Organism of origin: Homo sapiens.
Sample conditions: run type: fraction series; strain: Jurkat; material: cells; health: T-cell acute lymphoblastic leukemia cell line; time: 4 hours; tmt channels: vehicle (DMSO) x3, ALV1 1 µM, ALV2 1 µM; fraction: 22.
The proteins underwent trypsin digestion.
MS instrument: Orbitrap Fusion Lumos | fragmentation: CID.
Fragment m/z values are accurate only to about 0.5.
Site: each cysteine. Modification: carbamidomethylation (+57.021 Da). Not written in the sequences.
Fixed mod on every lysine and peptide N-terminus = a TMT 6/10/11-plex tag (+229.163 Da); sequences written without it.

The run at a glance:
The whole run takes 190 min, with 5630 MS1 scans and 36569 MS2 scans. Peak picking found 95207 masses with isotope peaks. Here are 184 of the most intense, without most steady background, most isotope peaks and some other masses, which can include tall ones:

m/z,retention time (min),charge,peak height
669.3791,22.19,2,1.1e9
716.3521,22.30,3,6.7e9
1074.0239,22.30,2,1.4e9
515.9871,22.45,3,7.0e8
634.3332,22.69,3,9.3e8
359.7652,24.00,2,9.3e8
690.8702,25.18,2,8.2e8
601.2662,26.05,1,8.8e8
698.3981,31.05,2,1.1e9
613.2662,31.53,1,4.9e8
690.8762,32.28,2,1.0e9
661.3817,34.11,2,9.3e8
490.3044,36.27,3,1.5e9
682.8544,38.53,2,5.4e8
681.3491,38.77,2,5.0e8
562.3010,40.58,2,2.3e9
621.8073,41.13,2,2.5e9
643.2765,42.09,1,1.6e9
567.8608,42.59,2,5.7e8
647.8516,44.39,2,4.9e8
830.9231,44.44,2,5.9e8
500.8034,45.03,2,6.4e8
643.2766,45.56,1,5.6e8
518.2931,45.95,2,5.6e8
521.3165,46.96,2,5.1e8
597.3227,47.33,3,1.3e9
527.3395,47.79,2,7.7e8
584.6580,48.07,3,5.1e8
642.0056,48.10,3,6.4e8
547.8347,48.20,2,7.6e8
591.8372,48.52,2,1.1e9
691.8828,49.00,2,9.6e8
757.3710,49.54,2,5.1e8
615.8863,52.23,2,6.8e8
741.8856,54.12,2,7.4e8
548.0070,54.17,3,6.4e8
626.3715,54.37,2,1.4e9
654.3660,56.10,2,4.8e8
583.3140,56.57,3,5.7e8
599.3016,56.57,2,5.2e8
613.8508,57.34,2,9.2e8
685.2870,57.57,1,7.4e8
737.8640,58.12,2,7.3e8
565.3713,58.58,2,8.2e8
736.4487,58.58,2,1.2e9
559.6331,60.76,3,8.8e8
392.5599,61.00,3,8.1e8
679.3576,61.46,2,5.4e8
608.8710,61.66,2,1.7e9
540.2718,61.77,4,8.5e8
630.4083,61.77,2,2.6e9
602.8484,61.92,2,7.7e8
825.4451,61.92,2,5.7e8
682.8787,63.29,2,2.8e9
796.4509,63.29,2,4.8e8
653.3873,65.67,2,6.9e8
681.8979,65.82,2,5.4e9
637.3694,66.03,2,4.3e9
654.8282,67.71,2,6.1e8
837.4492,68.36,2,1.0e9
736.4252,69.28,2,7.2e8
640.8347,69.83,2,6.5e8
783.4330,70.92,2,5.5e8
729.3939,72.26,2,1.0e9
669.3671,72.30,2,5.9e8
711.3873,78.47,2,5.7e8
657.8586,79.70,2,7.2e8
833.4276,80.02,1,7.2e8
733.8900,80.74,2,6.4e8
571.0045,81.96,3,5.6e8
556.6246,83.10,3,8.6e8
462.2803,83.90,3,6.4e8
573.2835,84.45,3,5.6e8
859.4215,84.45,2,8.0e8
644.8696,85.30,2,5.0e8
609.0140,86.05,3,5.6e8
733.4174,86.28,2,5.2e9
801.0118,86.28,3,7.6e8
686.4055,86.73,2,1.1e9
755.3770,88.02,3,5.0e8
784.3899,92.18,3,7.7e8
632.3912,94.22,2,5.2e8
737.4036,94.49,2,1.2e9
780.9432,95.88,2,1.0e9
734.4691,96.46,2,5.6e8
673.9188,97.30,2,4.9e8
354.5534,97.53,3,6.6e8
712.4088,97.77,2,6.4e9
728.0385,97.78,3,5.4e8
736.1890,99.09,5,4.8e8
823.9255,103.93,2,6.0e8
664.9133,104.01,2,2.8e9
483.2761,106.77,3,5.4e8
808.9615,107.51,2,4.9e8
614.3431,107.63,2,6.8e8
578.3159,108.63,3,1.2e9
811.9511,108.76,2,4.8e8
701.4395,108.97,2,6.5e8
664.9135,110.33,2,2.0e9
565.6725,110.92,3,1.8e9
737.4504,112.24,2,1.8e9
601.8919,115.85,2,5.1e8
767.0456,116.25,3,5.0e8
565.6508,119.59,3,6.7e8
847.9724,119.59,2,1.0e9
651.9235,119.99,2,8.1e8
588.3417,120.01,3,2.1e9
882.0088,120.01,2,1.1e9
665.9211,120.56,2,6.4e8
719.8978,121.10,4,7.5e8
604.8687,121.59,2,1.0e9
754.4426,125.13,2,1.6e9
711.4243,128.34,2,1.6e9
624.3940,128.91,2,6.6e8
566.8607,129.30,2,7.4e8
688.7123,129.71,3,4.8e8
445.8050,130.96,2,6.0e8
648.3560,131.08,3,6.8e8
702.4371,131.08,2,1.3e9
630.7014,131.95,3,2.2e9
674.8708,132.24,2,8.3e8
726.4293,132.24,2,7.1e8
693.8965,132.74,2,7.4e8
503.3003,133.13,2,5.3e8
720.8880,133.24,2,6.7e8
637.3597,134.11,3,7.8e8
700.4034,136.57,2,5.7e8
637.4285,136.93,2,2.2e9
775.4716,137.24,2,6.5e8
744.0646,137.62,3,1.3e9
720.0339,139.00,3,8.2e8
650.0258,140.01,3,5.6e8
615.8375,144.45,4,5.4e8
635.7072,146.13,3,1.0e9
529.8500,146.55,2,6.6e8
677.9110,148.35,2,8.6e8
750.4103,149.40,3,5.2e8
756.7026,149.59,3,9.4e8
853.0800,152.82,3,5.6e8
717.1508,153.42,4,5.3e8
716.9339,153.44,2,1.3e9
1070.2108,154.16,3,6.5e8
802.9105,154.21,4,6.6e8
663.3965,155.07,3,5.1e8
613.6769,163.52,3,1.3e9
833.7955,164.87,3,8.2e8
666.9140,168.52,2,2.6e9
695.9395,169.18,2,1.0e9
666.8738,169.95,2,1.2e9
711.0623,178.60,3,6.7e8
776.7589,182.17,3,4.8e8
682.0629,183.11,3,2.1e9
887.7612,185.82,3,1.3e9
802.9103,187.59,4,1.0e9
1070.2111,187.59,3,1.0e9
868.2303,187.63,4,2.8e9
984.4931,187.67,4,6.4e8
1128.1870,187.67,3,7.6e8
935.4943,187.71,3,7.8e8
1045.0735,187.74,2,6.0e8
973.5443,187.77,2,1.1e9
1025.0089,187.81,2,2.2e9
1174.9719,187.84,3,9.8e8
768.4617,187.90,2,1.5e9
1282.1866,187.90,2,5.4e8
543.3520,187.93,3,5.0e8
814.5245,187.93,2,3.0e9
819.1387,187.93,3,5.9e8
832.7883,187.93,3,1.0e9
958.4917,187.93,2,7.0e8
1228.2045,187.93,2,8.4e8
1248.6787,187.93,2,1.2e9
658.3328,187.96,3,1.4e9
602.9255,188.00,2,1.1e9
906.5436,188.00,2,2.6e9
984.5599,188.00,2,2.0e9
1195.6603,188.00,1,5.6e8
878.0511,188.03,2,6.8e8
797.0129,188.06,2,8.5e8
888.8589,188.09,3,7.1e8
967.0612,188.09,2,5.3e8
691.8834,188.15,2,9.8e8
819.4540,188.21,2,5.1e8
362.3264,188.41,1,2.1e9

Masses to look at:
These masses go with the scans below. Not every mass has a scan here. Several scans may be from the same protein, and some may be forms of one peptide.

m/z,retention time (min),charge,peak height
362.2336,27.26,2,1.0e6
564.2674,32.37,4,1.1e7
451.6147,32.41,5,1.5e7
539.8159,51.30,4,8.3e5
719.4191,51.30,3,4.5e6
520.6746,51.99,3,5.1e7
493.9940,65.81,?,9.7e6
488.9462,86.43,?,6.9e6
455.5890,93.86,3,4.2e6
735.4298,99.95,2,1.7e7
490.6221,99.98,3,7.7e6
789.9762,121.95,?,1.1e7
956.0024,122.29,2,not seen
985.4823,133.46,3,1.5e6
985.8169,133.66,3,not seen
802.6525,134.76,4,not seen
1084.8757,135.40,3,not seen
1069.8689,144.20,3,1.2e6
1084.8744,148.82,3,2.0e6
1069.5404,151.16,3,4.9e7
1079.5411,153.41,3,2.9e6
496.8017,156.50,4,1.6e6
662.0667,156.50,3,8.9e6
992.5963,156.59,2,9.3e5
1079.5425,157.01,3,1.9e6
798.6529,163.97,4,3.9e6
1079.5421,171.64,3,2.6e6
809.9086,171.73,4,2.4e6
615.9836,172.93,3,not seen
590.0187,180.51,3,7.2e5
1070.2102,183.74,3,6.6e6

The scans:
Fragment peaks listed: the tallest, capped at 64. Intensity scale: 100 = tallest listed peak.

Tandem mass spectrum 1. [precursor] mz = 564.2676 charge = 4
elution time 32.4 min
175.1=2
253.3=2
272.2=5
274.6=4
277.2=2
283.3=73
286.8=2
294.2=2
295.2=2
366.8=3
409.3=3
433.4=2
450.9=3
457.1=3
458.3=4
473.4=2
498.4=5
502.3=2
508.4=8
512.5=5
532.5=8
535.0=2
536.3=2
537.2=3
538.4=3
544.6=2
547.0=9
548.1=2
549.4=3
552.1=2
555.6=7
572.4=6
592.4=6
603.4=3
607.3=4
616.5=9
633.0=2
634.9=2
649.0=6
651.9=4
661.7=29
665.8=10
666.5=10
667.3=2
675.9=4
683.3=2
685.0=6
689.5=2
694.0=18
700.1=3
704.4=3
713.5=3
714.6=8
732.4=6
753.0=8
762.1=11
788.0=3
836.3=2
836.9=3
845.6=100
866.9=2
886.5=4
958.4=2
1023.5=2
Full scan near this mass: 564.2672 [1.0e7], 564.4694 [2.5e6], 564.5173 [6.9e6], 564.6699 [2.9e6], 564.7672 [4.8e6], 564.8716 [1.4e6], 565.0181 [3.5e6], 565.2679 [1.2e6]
First choice: PMNCPGHCLMFDHRPR
Certainty: very strong, 99%
What each peak is: {"272.2": "y2", "283.3": "y4^2", "458.3": "b2", "572.4": "b3", "592.4": "b8^2", "616.5": "y9^2", "649.0": "b9^2", "661.7": "b14^3", "685.0": "y10^2", "694.0": "b15^3", "713.5": "y11^2", "714.6": "b10^2", "732.4": "b4", "762.1": "y12^2", "788.0": "b11^2", "845.6": "b12^2", "886.5": "b6", "958.4": "y7"}

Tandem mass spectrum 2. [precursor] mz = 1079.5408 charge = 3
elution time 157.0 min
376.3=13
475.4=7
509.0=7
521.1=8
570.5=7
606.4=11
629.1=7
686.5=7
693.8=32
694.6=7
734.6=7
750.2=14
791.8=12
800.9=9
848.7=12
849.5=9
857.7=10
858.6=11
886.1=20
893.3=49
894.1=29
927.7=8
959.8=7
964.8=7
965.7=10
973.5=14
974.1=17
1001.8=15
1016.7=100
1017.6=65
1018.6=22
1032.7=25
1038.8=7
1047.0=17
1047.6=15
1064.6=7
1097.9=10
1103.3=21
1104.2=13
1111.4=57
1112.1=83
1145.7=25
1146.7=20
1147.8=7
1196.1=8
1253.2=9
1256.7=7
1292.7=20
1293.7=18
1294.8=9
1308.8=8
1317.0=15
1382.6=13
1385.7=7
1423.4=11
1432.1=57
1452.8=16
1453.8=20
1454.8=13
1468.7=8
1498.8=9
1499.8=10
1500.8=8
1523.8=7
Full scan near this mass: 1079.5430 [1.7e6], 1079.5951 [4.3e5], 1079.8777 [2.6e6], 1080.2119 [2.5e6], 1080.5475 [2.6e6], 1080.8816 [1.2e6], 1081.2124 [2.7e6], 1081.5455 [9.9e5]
First choice: AYHEQLS(+27.99)VAEITNACFEPANQMVK
Certainty: moderate, 80%
What each peak is: {"376.3": "y1", "475.4": "y2", "509.0": "y7^2", "606.4": "y3", "629.1": "b9^2", "693.8": "b10^2", "734.6": "y4", "750.2": "b11^2", "800.9": "b12^2", "848.7": "y5 or b13-H2O^2", "857.7": "b13^2", "858.6": "b5", "893.3": "b14^2", "973.5": "b15^2", "1016.7": "y7", "1017.6": "y7 13C", "1047.0": "b16^2", "1111.4": "b17^2", "1145.7": "y8", "1146.7": "y8 13C", "1256.7": "b9", "1292.7": "y9", "1293.7": "y9 13C", "1385.7": "b10", "1452.8": "y10", "1468.7": "y23^2", "1498.8": "b11", "1499.8": "b11 13C", "1523.8": "y11"}

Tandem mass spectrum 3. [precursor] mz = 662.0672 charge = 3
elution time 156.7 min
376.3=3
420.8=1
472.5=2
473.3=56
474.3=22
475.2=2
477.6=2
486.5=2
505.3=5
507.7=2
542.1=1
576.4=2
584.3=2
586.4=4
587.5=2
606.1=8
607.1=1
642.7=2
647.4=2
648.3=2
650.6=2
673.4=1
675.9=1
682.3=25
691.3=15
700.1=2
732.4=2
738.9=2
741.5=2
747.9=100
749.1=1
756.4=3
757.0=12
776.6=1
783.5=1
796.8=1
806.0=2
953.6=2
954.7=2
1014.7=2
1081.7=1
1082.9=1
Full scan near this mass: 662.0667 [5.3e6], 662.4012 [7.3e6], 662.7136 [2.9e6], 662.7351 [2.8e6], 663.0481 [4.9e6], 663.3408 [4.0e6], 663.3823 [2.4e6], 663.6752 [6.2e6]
First choice: LAAVAQGLQETSIPK
Certainty: very strong, 99%
What each peak is: {"376.3": "y1", "473.3": "y2", "474.3": "y2 13C", "586.4": "y3", "587.5": "y3 13C", "606.1": "b10^2", "747.9": "b13-H2O^2"}

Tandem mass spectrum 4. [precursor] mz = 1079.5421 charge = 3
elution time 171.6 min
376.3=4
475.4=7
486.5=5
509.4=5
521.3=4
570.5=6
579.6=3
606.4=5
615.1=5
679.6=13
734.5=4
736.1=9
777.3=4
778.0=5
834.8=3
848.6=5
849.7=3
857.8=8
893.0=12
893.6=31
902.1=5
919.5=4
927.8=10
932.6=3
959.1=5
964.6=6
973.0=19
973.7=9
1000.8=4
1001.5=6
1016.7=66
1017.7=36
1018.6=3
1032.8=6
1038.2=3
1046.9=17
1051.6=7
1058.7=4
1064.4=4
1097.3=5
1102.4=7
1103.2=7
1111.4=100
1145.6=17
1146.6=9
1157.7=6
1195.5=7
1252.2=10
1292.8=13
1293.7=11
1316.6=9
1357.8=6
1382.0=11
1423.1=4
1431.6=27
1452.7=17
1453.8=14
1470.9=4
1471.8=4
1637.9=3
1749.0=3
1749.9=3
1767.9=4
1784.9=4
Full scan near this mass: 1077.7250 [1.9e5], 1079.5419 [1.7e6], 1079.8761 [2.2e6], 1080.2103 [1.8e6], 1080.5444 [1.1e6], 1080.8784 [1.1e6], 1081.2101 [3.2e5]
First choice: AYHEQLSVAEIT(+27.99)NACFEPANQMVK
Certainty: strong, 90%
What each peak is: {"376.3": "y1", "475.4": "y2", "486.5": "b6^2", "579.6": "b8^2", "606.4": "y3", "615.1": "b9^2", "679.6": "b10^2", "734.5": "y4", "736.1": "b11^2", "857.8": "b13^2", "893.0": "b14^2", "919.5": "y6", "973.0": "b15^2", "1016.7": "y7", "1017.7": "y7 13C", "1046.9": "b16^2", "1058.7": "b7", "1111.4": "b17^2", "1145.6": "y8", "1146.6": "y8 13C", "1157.7": "b8", "1252.2": "b20^2", "1292.8": "y9", "1293.7": "y9 13C", "1316.6": "b21^2", "1357.8": "b10", "1382.0": "b22^2", "1431.6": "b23^2", "1452.7": "y10", "1453.8": "y10 13C", "1470.9": "b11", "1471.8": "b11 13C", "1637.9": "y12", "1767.9": "b14-NH3", "1784.9": "b14"}

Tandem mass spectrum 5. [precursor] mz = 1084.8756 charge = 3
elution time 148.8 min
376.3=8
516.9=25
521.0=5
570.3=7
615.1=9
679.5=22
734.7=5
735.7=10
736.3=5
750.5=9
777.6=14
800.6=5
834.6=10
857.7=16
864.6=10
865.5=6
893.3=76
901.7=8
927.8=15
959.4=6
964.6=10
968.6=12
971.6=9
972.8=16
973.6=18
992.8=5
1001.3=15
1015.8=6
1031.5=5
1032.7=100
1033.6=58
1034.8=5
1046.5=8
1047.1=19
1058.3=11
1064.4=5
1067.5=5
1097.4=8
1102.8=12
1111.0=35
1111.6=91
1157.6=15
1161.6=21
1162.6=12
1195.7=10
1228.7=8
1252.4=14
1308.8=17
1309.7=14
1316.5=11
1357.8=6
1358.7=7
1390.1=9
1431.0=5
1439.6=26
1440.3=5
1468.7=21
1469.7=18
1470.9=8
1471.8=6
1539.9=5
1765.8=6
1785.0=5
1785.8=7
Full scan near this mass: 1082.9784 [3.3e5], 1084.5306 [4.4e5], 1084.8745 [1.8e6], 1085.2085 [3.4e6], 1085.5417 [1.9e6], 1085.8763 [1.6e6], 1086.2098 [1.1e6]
Compared with scan 4, this peptide measures about 16.00 Da heavier. Shared peaks include that scan's b13^2, b14, b14^2, b16^2, b17^2, b20^2, b21^2 and y1. Moved by the same mass, divided by the ion's charge: that scan's b22^2 to 1390.1, b23^2 to 1439.6, y4 to 750.5, y7 to 1032.7, y8 to 1161.6.
First choice: AYHEQLSVAEIT(+27.99)NACFEPANQM(+15.99)VK
Certainty: strong, 90%
What each peak is: {"376.3": "y1", "516.9": "y7^2", "615.1": "b9^2", "679.5": "b10^2", "750.5": "y4", "800.6": "b12^2", "857.7": "b13^2", "864.6": "y5", "865.5": "y5 13C", "893.3": "b14^2", "971.6": "b6", "1032.7": "y7", "1033.6": "y7 13C", "1046.5": "b16^2", "1111.0": "b17^2", "1157.6": "b8", "1161.6": "y8", "1162.6": "y8 13C", "1228.7": "b9", "1252.4": "b20^2", "1308.8": "y9", "1309.7": "y9 13C", "1316.5": "b21^2", "1357.8": "b10", "1390.1": "b22^2", "1439.6": "b23^2", "1468.7": "y10", "1469.7": "y10 13C", "1539.9": "y11", "1765.8": "y13-NH3", "1785.0": "b14", "1785.8": "b14 13C"}

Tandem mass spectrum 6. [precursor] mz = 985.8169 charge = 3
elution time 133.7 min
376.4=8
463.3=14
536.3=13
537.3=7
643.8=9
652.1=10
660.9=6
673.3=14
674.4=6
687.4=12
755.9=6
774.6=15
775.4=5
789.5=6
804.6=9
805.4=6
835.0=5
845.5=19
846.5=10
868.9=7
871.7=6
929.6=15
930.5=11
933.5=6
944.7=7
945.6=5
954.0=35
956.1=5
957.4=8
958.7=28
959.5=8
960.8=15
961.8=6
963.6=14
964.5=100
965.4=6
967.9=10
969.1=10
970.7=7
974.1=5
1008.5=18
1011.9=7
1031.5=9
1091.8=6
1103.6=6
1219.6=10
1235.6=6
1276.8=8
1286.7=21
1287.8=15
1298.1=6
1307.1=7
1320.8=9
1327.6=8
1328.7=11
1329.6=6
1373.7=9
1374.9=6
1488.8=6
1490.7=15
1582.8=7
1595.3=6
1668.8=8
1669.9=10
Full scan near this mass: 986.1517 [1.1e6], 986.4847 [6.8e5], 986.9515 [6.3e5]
First choice: IM(+15.99)WQETGQTFNSPSAWATHCK at M+1
Certainty: strong, 85%
Also possible: IM(+15.99)WQETGQTFN(+0.98)SPSAWATHCK [very weak, 15%]
A deamidated peptide is hard to tell from a heavier isotope of the unmodified one.
What each peak is for the leading candidate: {"376.4": "y1", "536.3": "y2", "643.8": "y9^2", "673.3": "y3", "674.4": "y3 13C", "687.4": "y10^2", "774.6": "y4", "775.4": "y4 13C", "804.6": "b4", "835.0": "b12^2", "845.5": "y5", "846.5": "y5 13C", "868.9": "y13^2", "933.5": "b5", "960.8": "y15^2", "1031.5": "y6", "1219.6": "b8", "1286.7": "y9", "1287.8": "y9 13C", "1307.1": "y20^2", "1320.8": "b9", "1373.7": "y10", "1668.8": "b12", "1669.9": "b12 13C"}

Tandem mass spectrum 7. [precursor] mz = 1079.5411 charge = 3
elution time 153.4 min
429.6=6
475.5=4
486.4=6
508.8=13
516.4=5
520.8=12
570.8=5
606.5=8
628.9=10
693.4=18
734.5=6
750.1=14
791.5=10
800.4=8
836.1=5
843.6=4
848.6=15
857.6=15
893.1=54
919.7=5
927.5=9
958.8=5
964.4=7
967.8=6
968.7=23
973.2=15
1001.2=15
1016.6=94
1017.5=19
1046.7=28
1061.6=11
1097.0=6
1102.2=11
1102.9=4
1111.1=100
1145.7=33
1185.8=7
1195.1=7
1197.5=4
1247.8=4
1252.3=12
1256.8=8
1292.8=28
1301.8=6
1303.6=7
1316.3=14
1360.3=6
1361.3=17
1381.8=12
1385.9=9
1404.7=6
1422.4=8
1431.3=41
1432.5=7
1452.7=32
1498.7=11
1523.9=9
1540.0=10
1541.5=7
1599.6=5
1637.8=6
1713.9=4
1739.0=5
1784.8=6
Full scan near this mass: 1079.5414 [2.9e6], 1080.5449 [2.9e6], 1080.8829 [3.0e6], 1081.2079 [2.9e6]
The same precursor as scan 4, but 18 min earlier. A modification may sit on another residue here, which would move the fragments between the two sites. Shared peaks include that scan's y3, y4, y6, y7, y8, y9, y10 and y12.
First choice: AYHEQLS(+27.99)VAEITNACFEPANQMVK
Certainty: strong, 85%
What each peak is: {"475.5": "y2", "486.4": "b6^2", "508.8": "y7^2", "606.5": "y3", "628.9": "b9^2", "693.4": "b10^2", "734.5": "y4", "750.1": "b11^2", "791.5": "b12-H2O^2", "800.4": "b12^2", "848.6": "y5", "857.6": "b13^2", "893.1": "b14^2", "919.7": "y6", "973.2": "b15^2", "1016.6": "y7", "1017.5": "y7 13C", "1046.7": "b16^2", "1102.2": "b17-H2O^2", "1111.1": "b17^2", "1145.7": "y8", "1195.1": "b19^2", "1252.3": "b20^2", "1256.8": "b9", "1292.8": "y9", "1316.3": "b21^2", "1381.8": "b22^2", "1385.9": "b10", "1422.4": "b23-H2O^2", "1431.3": "b23^2", "1452.7": "y10", "1498.7": "b11", "1523.9": "y11", "1637.8": "y12", "1713.9": "b13", "1739.0": "y13", "1784.8": "b14"}

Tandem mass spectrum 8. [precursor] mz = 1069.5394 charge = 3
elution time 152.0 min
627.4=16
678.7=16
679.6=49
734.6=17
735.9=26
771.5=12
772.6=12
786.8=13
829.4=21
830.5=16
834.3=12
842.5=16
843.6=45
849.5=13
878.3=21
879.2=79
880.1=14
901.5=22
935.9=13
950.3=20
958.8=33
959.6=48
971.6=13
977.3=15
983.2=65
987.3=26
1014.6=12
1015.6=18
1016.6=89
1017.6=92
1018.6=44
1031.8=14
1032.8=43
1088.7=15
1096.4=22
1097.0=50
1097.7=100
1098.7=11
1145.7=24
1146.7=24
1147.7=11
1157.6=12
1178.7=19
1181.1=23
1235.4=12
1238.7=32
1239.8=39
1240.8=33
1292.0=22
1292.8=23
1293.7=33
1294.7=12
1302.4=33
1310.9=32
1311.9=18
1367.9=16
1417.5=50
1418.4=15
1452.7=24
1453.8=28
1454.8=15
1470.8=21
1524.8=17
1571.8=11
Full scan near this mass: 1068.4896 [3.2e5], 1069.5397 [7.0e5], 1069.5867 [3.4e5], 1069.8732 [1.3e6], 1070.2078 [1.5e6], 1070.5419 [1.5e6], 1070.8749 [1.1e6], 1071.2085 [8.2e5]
First choice: no confident match

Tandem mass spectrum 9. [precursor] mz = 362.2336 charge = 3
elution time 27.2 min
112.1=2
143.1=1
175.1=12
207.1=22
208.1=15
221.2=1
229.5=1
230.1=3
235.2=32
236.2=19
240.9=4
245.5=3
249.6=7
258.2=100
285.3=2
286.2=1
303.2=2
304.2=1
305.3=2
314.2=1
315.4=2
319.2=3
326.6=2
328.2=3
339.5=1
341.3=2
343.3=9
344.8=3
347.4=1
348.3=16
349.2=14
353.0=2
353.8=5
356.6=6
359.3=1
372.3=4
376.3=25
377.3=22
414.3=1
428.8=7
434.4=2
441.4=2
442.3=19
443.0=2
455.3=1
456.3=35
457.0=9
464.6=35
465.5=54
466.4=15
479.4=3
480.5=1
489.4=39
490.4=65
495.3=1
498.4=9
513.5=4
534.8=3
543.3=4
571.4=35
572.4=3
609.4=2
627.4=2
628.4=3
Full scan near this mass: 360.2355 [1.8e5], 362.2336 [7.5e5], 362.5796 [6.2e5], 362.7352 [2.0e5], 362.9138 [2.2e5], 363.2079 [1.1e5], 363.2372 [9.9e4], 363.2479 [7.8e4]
First choice: unknown

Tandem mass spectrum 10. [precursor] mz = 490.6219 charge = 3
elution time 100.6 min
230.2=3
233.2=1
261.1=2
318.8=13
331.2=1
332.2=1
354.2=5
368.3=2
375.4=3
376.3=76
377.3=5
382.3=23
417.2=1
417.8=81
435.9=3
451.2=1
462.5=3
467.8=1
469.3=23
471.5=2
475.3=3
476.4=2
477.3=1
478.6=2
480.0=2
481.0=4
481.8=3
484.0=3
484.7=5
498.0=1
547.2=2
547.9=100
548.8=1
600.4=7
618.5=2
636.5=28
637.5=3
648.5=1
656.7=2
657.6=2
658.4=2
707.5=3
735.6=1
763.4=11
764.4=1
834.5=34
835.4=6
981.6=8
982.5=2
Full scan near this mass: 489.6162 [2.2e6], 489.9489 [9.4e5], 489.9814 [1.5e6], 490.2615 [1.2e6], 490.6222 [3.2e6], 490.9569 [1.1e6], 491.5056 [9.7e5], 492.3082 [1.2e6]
First choice: GQGGAYAFLK
Certainty: very strong, 99%
What each peak is: {"318.8": "y3^2", "354.2": "y4^2", "376.3": "y1", "377.3": "y1 13C", "382.3": "b6^2", "417.8": "b7^2", "435.9": "y5^2", "484.7": "precursor-H2O^3", "547.9": "b9^2", "600.4": "b5", "636.5": "y3", "637.5": "y3 13C", "707.5": "y4", "763.4": "b6", "764.4": "b6 13C", "834.5": "b7", "835.4": "b7 13C", "981.6": "b8", "982.5": "b8 13C"}

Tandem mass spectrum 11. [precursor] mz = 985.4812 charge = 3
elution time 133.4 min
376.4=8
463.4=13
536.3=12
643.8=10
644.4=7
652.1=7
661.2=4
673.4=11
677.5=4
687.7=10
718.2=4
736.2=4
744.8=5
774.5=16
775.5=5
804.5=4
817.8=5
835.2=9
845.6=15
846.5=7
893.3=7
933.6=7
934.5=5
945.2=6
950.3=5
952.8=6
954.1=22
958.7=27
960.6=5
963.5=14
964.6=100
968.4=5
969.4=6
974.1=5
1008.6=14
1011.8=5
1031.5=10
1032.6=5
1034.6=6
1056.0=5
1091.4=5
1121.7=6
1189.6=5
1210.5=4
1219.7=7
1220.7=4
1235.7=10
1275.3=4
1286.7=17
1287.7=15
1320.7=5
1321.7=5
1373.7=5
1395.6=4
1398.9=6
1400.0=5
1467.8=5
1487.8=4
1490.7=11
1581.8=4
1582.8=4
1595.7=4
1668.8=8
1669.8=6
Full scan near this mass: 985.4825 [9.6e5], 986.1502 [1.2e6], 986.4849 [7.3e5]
First choice: IM(+15.99)WQETGQTFNSPSAWATHCK
Certainty: very strong, 99%
What each peak is: {"376.4": "y1", "536.3": "y2", "643.8": "y9^2", "673.4": "y3", "687.7": "y10^2", "774.5": "y4", "775.5": "y4 13C", "804.5": "b4", "835.2": "b12^2", "845.6": "y5", "846.5": "y5 13C", "933.6": "b5", "934.5": "b5 13C", "1031.5": "y6", "1032.6": "y6 13C", "1034.6": "b6", "1189.6": "y8", "1219.7": "b8", "1220.7": "b8 13C", "1286.7": "y9", "1287.7": "y9 13C", "1320.7": "b9", "1321.7": "b9 13C", "1373.7": "y10", "1467.8": "b10", "1487.8": "y11", "1581.8": "b11", "1582.8": "b11 13C", "1668.8": "b12", "1669.8": "b12 13C"}

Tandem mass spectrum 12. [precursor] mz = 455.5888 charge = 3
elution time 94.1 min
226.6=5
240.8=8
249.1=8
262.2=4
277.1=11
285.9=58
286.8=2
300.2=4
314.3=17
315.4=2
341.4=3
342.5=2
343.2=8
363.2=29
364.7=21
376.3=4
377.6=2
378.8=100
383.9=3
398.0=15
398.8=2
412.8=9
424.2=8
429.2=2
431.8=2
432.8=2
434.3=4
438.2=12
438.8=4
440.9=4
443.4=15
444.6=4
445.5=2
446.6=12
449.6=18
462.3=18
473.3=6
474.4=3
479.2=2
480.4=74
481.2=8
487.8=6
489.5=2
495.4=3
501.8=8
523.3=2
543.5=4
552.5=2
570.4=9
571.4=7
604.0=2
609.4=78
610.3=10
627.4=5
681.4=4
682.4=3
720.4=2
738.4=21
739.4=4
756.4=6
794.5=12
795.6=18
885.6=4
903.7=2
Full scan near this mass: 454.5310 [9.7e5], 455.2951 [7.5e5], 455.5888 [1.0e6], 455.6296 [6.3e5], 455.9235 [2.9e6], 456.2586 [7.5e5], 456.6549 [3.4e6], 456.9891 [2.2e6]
First choice: LHFEFVTSR
Certainty: very strong, 99%
What each peak is: {"262.2": "y2", "314.3": "b3^2", "343.2": "b1", "363.2": "y3", "378.8": "b4^2", "443.4": "y7^2 or b5-H2O^2", "449.6": "precursor-H2O^3", "462.3": "y4", "480.4": "b2", "481.2": "b2 13C", "501.8": "b6^2", "609.4": "y5 or b3-H2O", "627.4": "b3", "720.4": "y6-H2O", "738.4": "y6", "739.4": "y6 13C", "756.4": "b4"}

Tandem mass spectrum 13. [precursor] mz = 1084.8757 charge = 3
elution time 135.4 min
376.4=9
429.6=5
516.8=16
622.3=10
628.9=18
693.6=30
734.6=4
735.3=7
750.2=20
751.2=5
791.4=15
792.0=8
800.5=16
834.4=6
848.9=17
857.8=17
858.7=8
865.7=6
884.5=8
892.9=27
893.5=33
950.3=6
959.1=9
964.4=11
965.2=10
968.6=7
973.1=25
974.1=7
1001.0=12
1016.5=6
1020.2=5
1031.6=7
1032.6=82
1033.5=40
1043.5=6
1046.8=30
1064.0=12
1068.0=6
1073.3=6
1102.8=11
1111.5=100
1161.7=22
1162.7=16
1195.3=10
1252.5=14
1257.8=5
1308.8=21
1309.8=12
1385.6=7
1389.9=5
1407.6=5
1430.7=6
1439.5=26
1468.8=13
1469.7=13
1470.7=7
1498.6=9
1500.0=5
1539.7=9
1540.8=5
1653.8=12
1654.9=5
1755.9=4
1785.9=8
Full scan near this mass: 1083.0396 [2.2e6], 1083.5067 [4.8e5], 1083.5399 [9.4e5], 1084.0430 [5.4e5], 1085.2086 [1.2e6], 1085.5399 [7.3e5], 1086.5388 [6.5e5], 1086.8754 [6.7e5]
The same precursor as scan 5, but 13 min earlier. A modification may sit on another residue here, which would move the fragments between the two sites. Shared peaks include that scan's b23^2, y1, y7, y7^2, y8, y9, y10 and y11.
First choice: AYHEQLS(+27.99)VAEITNACFEPANQM(+15.99)VK
Certainty: moderate, 80%
What each peak is: {"376.4": "y1", "516.8": "y7^2", "622.3": "y3", "628.9": "b9^2", "693.6": "b10^2", "750.2": "b11^2", "791.4": "b12-H2O^2", "800.5": "b12^2", "848.9": "b13-H2O^2 or b13-NH3^2", "857.8": "b13^2", "892.9": "b14^2", "964.4": "b15-H2O^2 or b15-NH3^2", "973.1": "b15^2", "1032.6": "y7", "1033.5": "y7 13C", "1046.8": "b16^2", "1111.5": "b17^2", "1161.7": "y8", "1162.7": "y8 13C", "1195.3": "b19^2", "1252.5": "b20^2", "1308.8": "y9", "1309.8": "y9 13C", "1385.6": "b10", "1389.9": "b22^2", "1439.5": "b23^2", "1468.8": "y10", "1469.7": "y10 13C", "1539.7": "y11", "1540.8": "y11 13C", "1653.8": "y12", "1654.9": "y12 13C"}

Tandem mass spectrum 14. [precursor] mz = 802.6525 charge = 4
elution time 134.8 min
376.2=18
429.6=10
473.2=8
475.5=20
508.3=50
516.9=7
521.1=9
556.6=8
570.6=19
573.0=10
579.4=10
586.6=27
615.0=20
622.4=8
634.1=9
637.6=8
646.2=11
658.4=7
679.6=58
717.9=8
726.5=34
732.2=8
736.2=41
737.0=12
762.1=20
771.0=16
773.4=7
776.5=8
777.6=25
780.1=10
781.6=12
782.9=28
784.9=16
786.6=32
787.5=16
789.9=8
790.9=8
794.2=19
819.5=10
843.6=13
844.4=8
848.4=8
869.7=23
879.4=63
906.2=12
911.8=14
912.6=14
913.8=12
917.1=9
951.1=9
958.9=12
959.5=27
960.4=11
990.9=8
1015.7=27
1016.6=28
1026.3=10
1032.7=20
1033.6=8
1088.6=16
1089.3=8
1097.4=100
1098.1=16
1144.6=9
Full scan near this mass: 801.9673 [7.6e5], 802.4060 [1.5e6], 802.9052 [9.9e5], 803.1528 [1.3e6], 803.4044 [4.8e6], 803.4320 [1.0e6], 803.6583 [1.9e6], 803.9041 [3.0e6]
Compared with scan 5, the neutral mass is about 45.02 Da lighter. Recurring here: that scan's b9^2, b10^2 and y1.
First choice: AYHEQLSVAEITNACFEPAN(-17.03)QM(+15.99)VK
Certainty: weak, 60%
Also possible: AYHEQLSVAEITNACFEPANQ(-17.03)M(+15.99)VK [very weak, 10%]
Same sequence; the site is what is uncertain.
What each peak is for the leading candidate: {"376.2": "y1", "475.5": "y2", "508.3": "y7^2", "573.0": "y8^2", "579.4": "b8^2", "615.0": "b9^2", "622.4": "y3", "679.6": "b10^2", "726.5": "y10^2", "736.2": "b11^2", "762.1": "y11^2", "786.6": "b12^2", "843.6": "b13^2", "869.7": "y13^2", "879.4": "b14^2", "990.9": "y15^2", "1015.7": "y7", "1026.3": "y16^2", "1032.7": "b16^2", "1097.4": "b17^2", "1144.6": "y8"}

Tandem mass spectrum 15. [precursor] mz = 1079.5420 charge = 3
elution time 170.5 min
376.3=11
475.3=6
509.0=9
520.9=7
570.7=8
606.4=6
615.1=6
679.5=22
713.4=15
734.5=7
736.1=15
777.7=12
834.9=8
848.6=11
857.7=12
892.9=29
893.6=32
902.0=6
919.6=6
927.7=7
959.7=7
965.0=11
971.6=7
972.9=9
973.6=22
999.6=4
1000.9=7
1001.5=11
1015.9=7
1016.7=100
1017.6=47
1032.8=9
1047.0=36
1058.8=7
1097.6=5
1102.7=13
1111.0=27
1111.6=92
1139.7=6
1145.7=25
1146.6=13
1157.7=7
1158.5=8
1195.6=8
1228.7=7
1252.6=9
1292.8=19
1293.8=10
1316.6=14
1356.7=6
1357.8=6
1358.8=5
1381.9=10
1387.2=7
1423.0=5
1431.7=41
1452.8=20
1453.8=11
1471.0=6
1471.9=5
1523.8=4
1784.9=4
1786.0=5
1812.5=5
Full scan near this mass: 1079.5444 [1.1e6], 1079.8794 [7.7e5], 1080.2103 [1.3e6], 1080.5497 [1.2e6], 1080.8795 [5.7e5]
The same precursor as scan 4. Shared peaks include scan 4's y2, y3, y4, y6, y7, y8, y9 and y10.
First choice: AYHEQLSVAEIT(+27.99)NACFEPANQMVK
Certainty: strong, 85%
What each peak is: {"376.3": "y1", "475.3": "y2", "509.0": "y7^2", "606.4": "y3", "615.1": "b9^2", "679.5": "b10^2", "713.4": "b4-NH3", "734.5": "y4", "736.1": "b11^2", "848.6": "y5", "857.7": "b13^2", "892.9": "b14^2", "919.6": "y6", "971.6": "b6", "972.9": "b15^2", "999.6": "y7-NH3", "1016.7": "y7", "1017.6": "y7 13C", "1047.0": "b16^2", "1058.8": "b7", "1111.0": "b17^2", "1139.7": "b8-H2O", "1145.7": "y8", "1146.6": "y8 13C", "1157.7": "b8", "1195.6": "b19^2", "1228.7": "b9", "1292.8": "y9", "1293.8": "y9 13C", "1316.6": "b21^2", "1357.8": "b10", "1358.8": "b10 13C", "1381.9": "b22^2", "1387.2": "y22^2", "1452.8": "y10", "1471.0": "b11", "1471.9": "b11 13C", "1523.8": "y11", "1784.9": "b14", "1786.0": "b14 13C"}

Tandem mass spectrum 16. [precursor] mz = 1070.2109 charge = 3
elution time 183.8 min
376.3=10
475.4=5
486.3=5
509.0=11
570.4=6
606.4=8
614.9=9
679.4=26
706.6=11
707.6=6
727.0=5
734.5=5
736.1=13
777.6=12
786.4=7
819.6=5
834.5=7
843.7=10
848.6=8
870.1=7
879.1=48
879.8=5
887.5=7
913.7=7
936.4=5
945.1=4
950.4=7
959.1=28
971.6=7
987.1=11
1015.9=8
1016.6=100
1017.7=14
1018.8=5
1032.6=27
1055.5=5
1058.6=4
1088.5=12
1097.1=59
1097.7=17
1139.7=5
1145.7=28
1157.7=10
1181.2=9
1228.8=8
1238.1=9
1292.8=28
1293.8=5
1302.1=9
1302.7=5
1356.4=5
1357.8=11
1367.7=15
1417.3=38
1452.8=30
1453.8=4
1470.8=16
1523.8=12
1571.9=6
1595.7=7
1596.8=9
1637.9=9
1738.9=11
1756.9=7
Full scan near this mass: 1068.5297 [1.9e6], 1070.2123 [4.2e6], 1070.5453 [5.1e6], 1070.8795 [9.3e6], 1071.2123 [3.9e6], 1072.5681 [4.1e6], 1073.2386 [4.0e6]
Against scan 7, the neutral mass is about 27.99 Da lighter. Shared peaks include that scan's y5, y7, y7^2, y9, y10, y11, y12 and y13. Shifted by that mass, divided by the ion's charge: that scan's b9 to 1228.8, b9^2 to 614.9, b10 to 1357.8, b10^2 to 679.4, b11 to 1470.8.
First choice: AYHEQLSVAEITNACFEPANQMVK
Certainty: very strong, 99%
What each peak is: {"376.3": "y1", "475.4": "y2", "486.3": "b6^2", "509.0": "y7^2", "606.4": "y3", "614.9": "b9^2", "679.4": "b10^2", "734.5": "y4", "736.1": "b11^2", "777.6": "b12-H2O^2", "786.4": "b12^2", "819.6": "y12^2", "834.5": "b13-H2O^2", "843.7": "b13^2", "848.6": "y5", "879.1": "b14^2", "959.1": "b15^2", "971.6": "b6", "1016.6": "y7", "1017.7": "y7 13C", "1032.6": "b16^2", "1058.6": "b7", "1097.1": "b17^2", "1139.7": "b8-H2O", "1145.7": "y8 or b18^2", "1157.7": "b8", "1181.2": "b19^2", "1228.8": "b9", "1238.1": "b20^2", "1292.8": "y9", "1293.8": "y9 13C", "1302.1": "b21^2", "1357.8": "b10", "1367.7": "b22^2", "1417.3": "b23^2", "1452.8": "y10", "1470.8": "b11", "1523.8": "y11", "1571.9": "b12", "1637.9": "y12", "1738.9": "y13", "1756.9": "b14"}

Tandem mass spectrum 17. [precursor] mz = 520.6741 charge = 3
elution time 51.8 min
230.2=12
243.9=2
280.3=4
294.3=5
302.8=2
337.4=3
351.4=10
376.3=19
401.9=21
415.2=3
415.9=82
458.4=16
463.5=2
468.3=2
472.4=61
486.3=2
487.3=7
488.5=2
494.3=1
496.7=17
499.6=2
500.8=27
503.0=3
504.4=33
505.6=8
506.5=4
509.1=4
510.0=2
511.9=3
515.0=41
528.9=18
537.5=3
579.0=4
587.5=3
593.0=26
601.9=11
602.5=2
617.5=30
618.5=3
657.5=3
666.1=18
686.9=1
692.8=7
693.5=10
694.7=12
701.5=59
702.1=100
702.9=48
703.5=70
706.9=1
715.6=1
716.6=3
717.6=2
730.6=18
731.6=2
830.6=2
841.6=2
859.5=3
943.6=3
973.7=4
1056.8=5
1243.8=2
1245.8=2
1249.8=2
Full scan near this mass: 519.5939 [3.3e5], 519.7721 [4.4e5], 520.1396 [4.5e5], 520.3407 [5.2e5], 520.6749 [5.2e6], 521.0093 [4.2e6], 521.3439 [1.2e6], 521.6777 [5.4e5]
First choice: KNELLQK
Certainty: very strong, 99%
What each peak is: {"294.3": "b1^2", "351.4": "b2^2", "376.3": "y1", "415.9": "b3^2", "463.5": "b4-H2O^2", "472.4": "b4^2", "486.3": "y2-H2O", "504.4": "y2", "505.6": "y2 13C", "515.0": "precursor-H2O^3", "528.9": "b5^2", "587.5": "b1", "593.0": "b6^2", "617.5": "y3", "618.5": "y3 13C", "701.5": "b2", "730.6": "y4", "731.6": "y4 13C", "830.6": "b3", "859.5": "y5", "943.6": "b4", "973.7": "y6", "1056.8": "b5"}

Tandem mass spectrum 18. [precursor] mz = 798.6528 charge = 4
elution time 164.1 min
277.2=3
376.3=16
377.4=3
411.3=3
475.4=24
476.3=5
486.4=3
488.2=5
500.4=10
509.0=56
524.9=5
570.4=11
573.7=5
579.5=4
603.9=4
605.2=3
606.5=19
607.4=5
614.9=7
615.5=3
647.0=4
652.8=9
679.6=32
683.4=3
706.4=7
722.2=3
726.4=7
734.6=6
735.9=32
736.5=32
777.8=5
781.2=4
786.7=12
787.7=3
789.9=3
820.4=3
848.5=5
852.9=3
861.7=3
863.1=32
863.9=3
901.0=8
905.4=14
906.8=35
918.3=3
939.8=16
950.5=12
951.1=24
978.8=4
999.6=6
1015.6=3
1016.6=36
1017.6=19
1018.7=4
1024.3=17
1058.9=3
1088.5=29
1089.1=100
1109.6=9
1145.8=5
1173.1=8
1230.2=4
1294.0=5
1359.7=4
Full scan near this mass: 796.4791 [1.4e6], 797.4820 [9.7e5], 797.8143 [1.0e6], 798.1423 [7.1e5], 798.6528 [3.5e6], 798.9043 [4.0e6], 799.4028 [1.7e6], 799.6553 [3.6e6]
Compared with scan 16, the neutral mass is about 17.03 Da lighter. Recurring here: that scan's b12^2, y1, y2, y3, y4, y5, y7 and y7^2. Moved by the same mass, divided by the ion's charge: that scan's b15^2 to 950.5, b16^2 to 1024.3, b17^2 to 1088.5.
First choice: AYHEQLSVAEITN(-17.03)ACFEPANQMVK
Certainty: moderate, 70%
What each peak is: {"376.3": "y1", "377.4": "y1 13C", "475.4": "y2", "476.3": "y2 13C", "486.4": "b6^2", "509.0": "y7^2", "570.4": "b8-H2O^2", "579.5": "b8^2", "606.5": "y3", "607.4": "y3 13C", "614.9": "b9^2", "647.0": "y9^2", "679.6": "b10^2", "734.6": "y4", "735.9": "b11^2", "786.7": "b12^2", "848.5": "y5", "918.3": "y14^2", "950.5": "b15^2", "999.6": "y7-NH3", "1016.6": "y7", "1017.6": "y7 13C", "1024.3": "b16^2", "1088.5": "b17^2", "1145.8": "y8"}

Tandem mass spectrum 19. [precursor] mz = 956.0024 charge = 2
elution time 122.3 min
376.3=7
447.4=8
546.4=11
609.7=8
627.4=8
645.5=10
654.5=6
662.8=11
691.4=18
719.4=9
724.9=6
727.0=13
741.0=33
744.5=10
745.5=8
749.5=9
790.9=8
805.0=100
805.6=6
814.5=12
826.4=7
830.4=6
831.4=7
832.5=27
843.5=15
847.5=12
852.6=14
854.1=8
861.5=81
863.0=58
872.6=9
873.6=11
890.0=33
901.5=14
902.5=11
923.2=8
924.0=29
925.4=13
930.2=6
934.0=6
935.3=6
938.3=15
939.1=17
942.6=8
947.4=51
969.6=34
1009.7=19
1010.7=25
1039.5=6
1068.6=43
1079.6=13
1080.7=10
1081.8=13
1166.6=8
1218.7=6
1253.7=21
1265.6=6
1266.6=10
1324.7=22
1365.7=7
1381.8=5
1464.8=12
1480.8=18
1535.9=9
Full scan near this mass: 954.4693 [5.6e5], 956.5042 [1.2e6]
First choice: ECISIHVGQAGVQIGN
Certainty: very strong, 99%
What each peak is: {"627.4": "b9^2", "691.4": "a4", "719.4": "b4", "741.0": "b12^2", "805.0": "b13^2", "814.5": "b5-H2O", "826.4": "y9-NH3", "832.5": "b5", "843.5": "y9", "861.5": "b14^2", "890.0": "b15^2", "942.6": "y10", "947.4": "precursor-H2O^2", "969.6": "b6", "1068.6": "b7", "1079.6": "y11", "1080.7": "y11 13C", "1253.7": "b9", "1324.7": "b10", "1381.8": "b11", "1480.8": "b12", "1535.9": "y15-NH3"}

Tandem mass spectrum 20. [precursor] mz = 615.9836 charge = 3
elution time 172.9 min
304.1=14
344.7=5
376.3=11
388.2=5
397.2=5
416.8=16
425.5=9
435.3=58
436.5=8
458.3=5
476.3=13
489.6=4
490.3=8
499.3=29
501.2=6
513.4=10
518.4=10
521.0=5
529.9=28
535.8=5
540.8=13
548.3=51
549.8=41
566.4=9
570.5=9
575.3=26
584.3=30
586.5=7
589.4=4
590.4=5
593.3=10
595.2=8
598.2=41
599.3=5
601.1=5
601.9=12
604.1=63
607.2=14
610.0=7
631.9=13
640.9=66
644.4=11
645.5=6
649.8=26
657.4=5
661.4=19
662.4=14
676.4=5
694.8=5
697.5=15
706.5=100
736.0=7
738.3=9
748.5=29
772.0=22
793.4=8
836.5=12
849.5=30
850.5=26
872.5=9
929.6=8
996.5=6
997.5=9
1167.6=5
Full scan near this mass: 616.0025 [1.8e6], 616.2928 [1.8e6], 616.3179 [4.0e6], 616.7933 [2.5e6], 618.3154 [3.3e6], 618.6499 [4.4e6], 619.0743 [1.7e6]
First choice: FGGGTGSGFTSLLMER
Certainty: very strong, 99%
What each peak is: {"304.1": "y2", "416.8": "b8-H2O^2", "425.5": "y7^2 or b8^2", "435.3": "y3", "518.4": "y9-H2O^2", "540.8": "b10-H2O^2", "548.3": "y4 or b4", "549.8": "b10^2", "584.3": "b11-H2O^2", "590.4": "y11-H2O^2", "593.3": "b11^2", "610.0": "precursor-H2O^3", "640.9": "b12-H2O^2 or y12-H2O^2", "644.4": "y5-NH3", "645.5": "y5-NH3 13C", "649.8": "y12^2 or b12^2", "661.4": "y5", "697.5": "b13-H2O^2", "706.5": "b13^2", "748.5": "y6", "772.0": "b14^2", "793.4": "b7", "836.5": "b15^2", "849.5": "y7", "996.5": "y8", "997.5": "b9", "1167.6": "b11-H2O"}

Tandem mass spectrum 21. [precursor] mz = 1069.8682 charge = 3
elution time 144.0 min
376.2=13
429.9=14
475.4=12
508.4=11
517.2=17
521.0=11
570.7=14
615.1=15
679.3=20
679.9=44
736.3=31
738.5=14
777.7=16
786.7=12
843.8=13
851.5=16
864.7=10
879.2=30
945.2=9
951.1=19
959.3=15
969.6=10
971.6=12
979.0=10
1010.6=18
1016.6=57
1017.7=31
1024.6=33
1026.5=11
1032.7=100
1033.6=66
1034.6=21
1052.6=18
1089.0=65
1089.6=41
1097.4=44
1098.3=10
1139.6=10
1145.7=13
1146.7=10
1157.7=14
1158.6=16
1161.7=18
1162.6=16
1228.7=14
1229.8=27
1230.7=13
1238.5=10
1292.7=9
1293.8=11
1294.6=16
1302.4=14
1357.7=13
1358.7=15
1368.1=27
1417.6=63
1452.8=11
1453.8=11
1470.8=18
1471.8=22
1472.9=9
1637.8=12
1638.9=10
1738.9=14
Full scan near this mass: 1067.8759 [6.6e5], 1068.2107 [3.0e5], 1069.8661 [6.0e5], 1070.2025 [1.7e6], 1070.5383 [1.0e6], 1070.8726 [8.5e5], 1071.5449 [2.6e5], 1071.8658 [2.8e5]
First choice: AYHEQLSVAEITN(-17.03)ACFEPANQM(+15.99)VK
Certainty: weak, 40%
What each peak is: {"376.2": "y1", "429.9": "b5^2", "475.4": "y2", "517.2": "y7^2", "615.1": "b9^2", "679.3": "b10^2", "736.3": "b11^2", "777.7": "b12-H2O^2", "786.7": "b12^2", "864.7": "y5", "971.6": "b6", "1026.5": "y16^2", "1032.7": "y7", "1033.6": "y7 13C", "1089.0": "b17^2", "1139.6": "b8-H2O", "1157.7": "b8", "1161.7": "y8", "1228.7": "b9", "1229.8": "b20^2", "1293.8": "b21^2", "1357.7": "b10", "1452.8": "b11-H2O", "1453.8": "b11-H2O 13C", "1470.8": "b11"}

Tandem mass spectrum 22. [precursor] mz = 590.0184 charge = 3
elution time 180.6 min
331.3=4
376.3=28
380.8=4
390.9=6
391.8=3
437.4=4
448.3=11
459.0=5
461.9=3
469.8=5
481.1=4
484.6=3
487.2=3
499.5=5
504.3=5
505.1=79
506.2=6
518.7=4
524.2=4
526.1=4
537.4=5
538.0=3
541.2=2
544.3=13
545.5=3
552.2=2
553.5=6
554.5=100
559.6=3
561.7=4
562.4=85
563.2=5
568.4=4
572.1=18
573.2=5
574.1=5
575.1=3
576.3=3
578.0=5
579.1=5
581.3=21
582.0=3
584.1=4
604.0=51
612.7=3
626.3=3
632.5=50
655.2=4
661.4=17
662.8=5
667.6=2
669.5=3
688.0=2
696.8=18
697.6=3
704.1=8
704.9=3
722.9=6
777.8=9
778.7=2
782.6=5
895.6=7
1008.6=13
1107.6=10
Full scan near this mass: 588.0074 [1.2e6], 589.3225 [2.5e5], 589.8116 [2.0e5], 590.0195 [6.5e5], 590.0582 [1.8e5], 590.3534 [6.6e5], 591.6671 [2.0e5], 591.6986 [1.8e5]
First choice: QYNFILVVGEK
Certainty: very strong, 99%
What each peak is: {"376.3": "y1", "380.8": "y5^2", "437.4": "y6^2", "448.3": "b5^2", "504.3": "b2-NH3", "505.1": "b6^2", "544.3": "y3-H2O", "554.5": "b7^2", "562.4": "y3", "563.2": "y3 13C", "604.0": "b8^2", "632.5": "b9^2", "661.4": "y4", "696.8": "b10^2 or y10-H2O^2", "895.6": "b5", "1008.6": "b6", "1107.6": "b7"}

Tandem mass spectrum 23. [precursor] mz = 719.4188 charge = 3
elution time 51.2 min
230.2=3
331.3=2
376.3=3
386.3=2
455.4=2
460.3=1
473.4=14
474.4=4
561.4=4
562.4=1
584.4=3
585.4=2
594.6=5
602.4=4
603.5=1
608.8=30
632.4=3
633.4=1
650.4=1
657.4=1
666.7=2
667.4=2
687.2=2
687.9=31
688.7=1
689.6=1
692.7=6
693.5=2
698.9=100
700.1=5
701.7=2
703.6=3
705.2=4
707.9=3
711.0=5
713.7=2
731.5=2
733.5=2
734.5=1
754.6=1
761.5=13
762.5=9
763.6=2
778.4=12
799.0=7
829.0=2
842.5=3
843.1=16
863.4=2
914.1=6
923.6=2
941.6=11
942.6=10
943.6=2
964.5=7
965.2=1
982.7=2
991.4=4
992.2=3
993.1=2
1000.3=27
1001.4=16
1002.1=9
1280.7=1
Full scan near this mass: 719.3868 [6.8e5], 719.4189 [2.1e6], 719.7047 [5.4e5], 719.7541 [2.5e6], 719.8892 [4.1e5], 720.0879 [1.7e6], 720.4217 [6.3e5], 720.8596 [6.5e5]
First choice: TTEAEPKPLEEPK
Certainty: very strong, 99%
What each peak is: {"376.3": "y1", "473.4": "y2", "474.4": "y2 13C", "561.4": "b3", "562.4": "b3 13C", "584.4": "y3-H2O", "602.4": "y3", "603.5": "y3 13C", "608.8": "b7^2", "632.4": "b4", "633.4": "b4 13C", "698.9": "y8^2", "733.5": "a5", "761.5": "b5", "778.4": "b10^2", "842.5": "b11^2", "941.6": "y6"}

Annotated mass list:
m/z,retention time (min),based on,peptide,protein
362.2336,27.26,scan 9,unknown,-
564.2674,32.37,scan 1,PMNCPGHCLMFDHRPR,TARS1
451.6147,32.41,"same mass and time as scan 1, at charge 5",PMNCPGHCLMFDHRPR,TARS1
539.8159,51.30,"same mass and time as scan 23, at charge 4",TTEAEPKPLEEPK,RBM15B
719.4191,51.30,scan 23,TTEAEPKPLEEPK,RBM15B
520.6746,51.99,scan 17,KNELLQK,DNTTIP2 (or a close relative)
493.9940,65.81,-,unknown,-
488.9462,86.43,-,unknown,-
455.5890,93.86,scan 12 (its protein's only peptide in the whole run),LHFEFVTSR,RGP1 (rests on one peptide)
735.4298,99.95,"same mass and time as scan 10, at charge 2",GQGGAYAFLK,RBM15B
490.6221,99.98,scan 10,GQGGAYAFLK,RBM15B
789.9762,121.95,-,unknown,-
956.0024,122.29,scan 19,ECISIHVGQAGVQIGN,TUBA1A (or a close relative)
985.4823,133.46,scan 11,IM(+15.99)WQETGQTFNSPSAWATHCK,MPND
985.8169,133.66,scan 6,IM(+15.99)WQETGQTFNSPSAWATHCK at M+1,MPND
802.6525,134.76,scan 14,AYHEQLSVAEITNACFEPAN(-17.03)QM(+15.99)VK (uncertain),"TUBA1A (or a close relative), if the peptide is right"
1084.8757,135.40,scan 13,AYHEQLS(+27.99)VAEITNACFEPANQM(+15.99)VK (uncertain),"TUBA1A (or a close relative), if the peptide is right"
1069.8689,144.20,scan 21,AYHEQLSVAEITN(-17.03)ACFEPANQM(+15.99)VK (only a guess),"TUBA1A (or a close relative), if the peptide is right"
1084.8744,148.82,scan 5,AYHEQLSVAEIT(+27.99)NACFEPANQM(+15.99)VK,TUBA1A (or a close relative)
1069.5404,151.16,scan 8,unknown,-
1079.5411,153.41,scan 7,AYHEQLS(+27.99)VAEITNACFEPANQMVK,TUBA1A (or a close relative)
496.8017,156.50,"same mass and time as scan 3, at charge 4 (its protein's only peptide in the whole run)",LAAVAQGLQETSIPK,RGPD1 (or a close relative) (rests on one peptide)
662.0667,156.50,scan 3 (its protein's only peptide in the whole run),LAAVAQGLQETSIPK,RGPD1 (or a close relative) (rests on one peptide)
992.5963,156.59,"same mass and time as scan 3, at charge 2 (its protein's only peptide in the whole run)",LAAVAQGLQETSIPK,RGPD1 (or a close relative) (rests on one peptide)
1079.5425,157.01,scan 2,AYHEQLS(+27.99)VAEITNACFEPANQMVK (uncertain),"TUBA1A (or a close relative), if the peptide is right"
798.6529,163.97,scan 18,AYHEQLSVAEITN(-17.03)ACFEPANQMVK (uncertain),"TUBA1A (or a close relative), if the peptide is right"
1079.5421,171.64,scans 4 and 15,AYHEQLSVAEIT(+27.99)NACFEPANQMVK,TUBA1A (or a close relative)
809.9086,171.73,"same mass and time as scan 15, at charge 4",AYHEQLSVAEIT(+27.99)NACFEPANQMVK,TUBA1A (or a close relative)
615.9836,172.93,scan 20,FGGGTGSGFTSLLMER,TUBA1A (or a close relative)
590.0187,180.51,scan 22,QYNFILVVGEK,TARS1 (or a close relative)
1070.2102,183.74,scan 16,AYHEQLSVAEITNACFEPANQMVK,TUBA1A (or a close relative)

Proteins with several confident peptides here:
- Scans 1 and 22: 2 peptides of Threonine--tRNA ligase 1, cytoplasmic (TARS1, P26639). These scans cover residues 410-425 and 669-679 of its 723 residues. 1 of the peptides could also come from a close relative.
- Scans 4, 5, 7, 15, 16, 19 and 20: 3 peptides of Tubulin alpha-1A chain (TUBA1A, Q71U36). These scans cover residues 3-18, 141-156 and 281-304 of its 451 residues. Each could also come from a close relative. Scans 2, 13, 14, 18 and 21 may belong here too.
- Scans 10 and 23: 2 peptides of Putative RNA-binding protein 15B (RBM15B, Q8NDT2). These scans cover residues 374-383 and 690-702 of its 890 residues.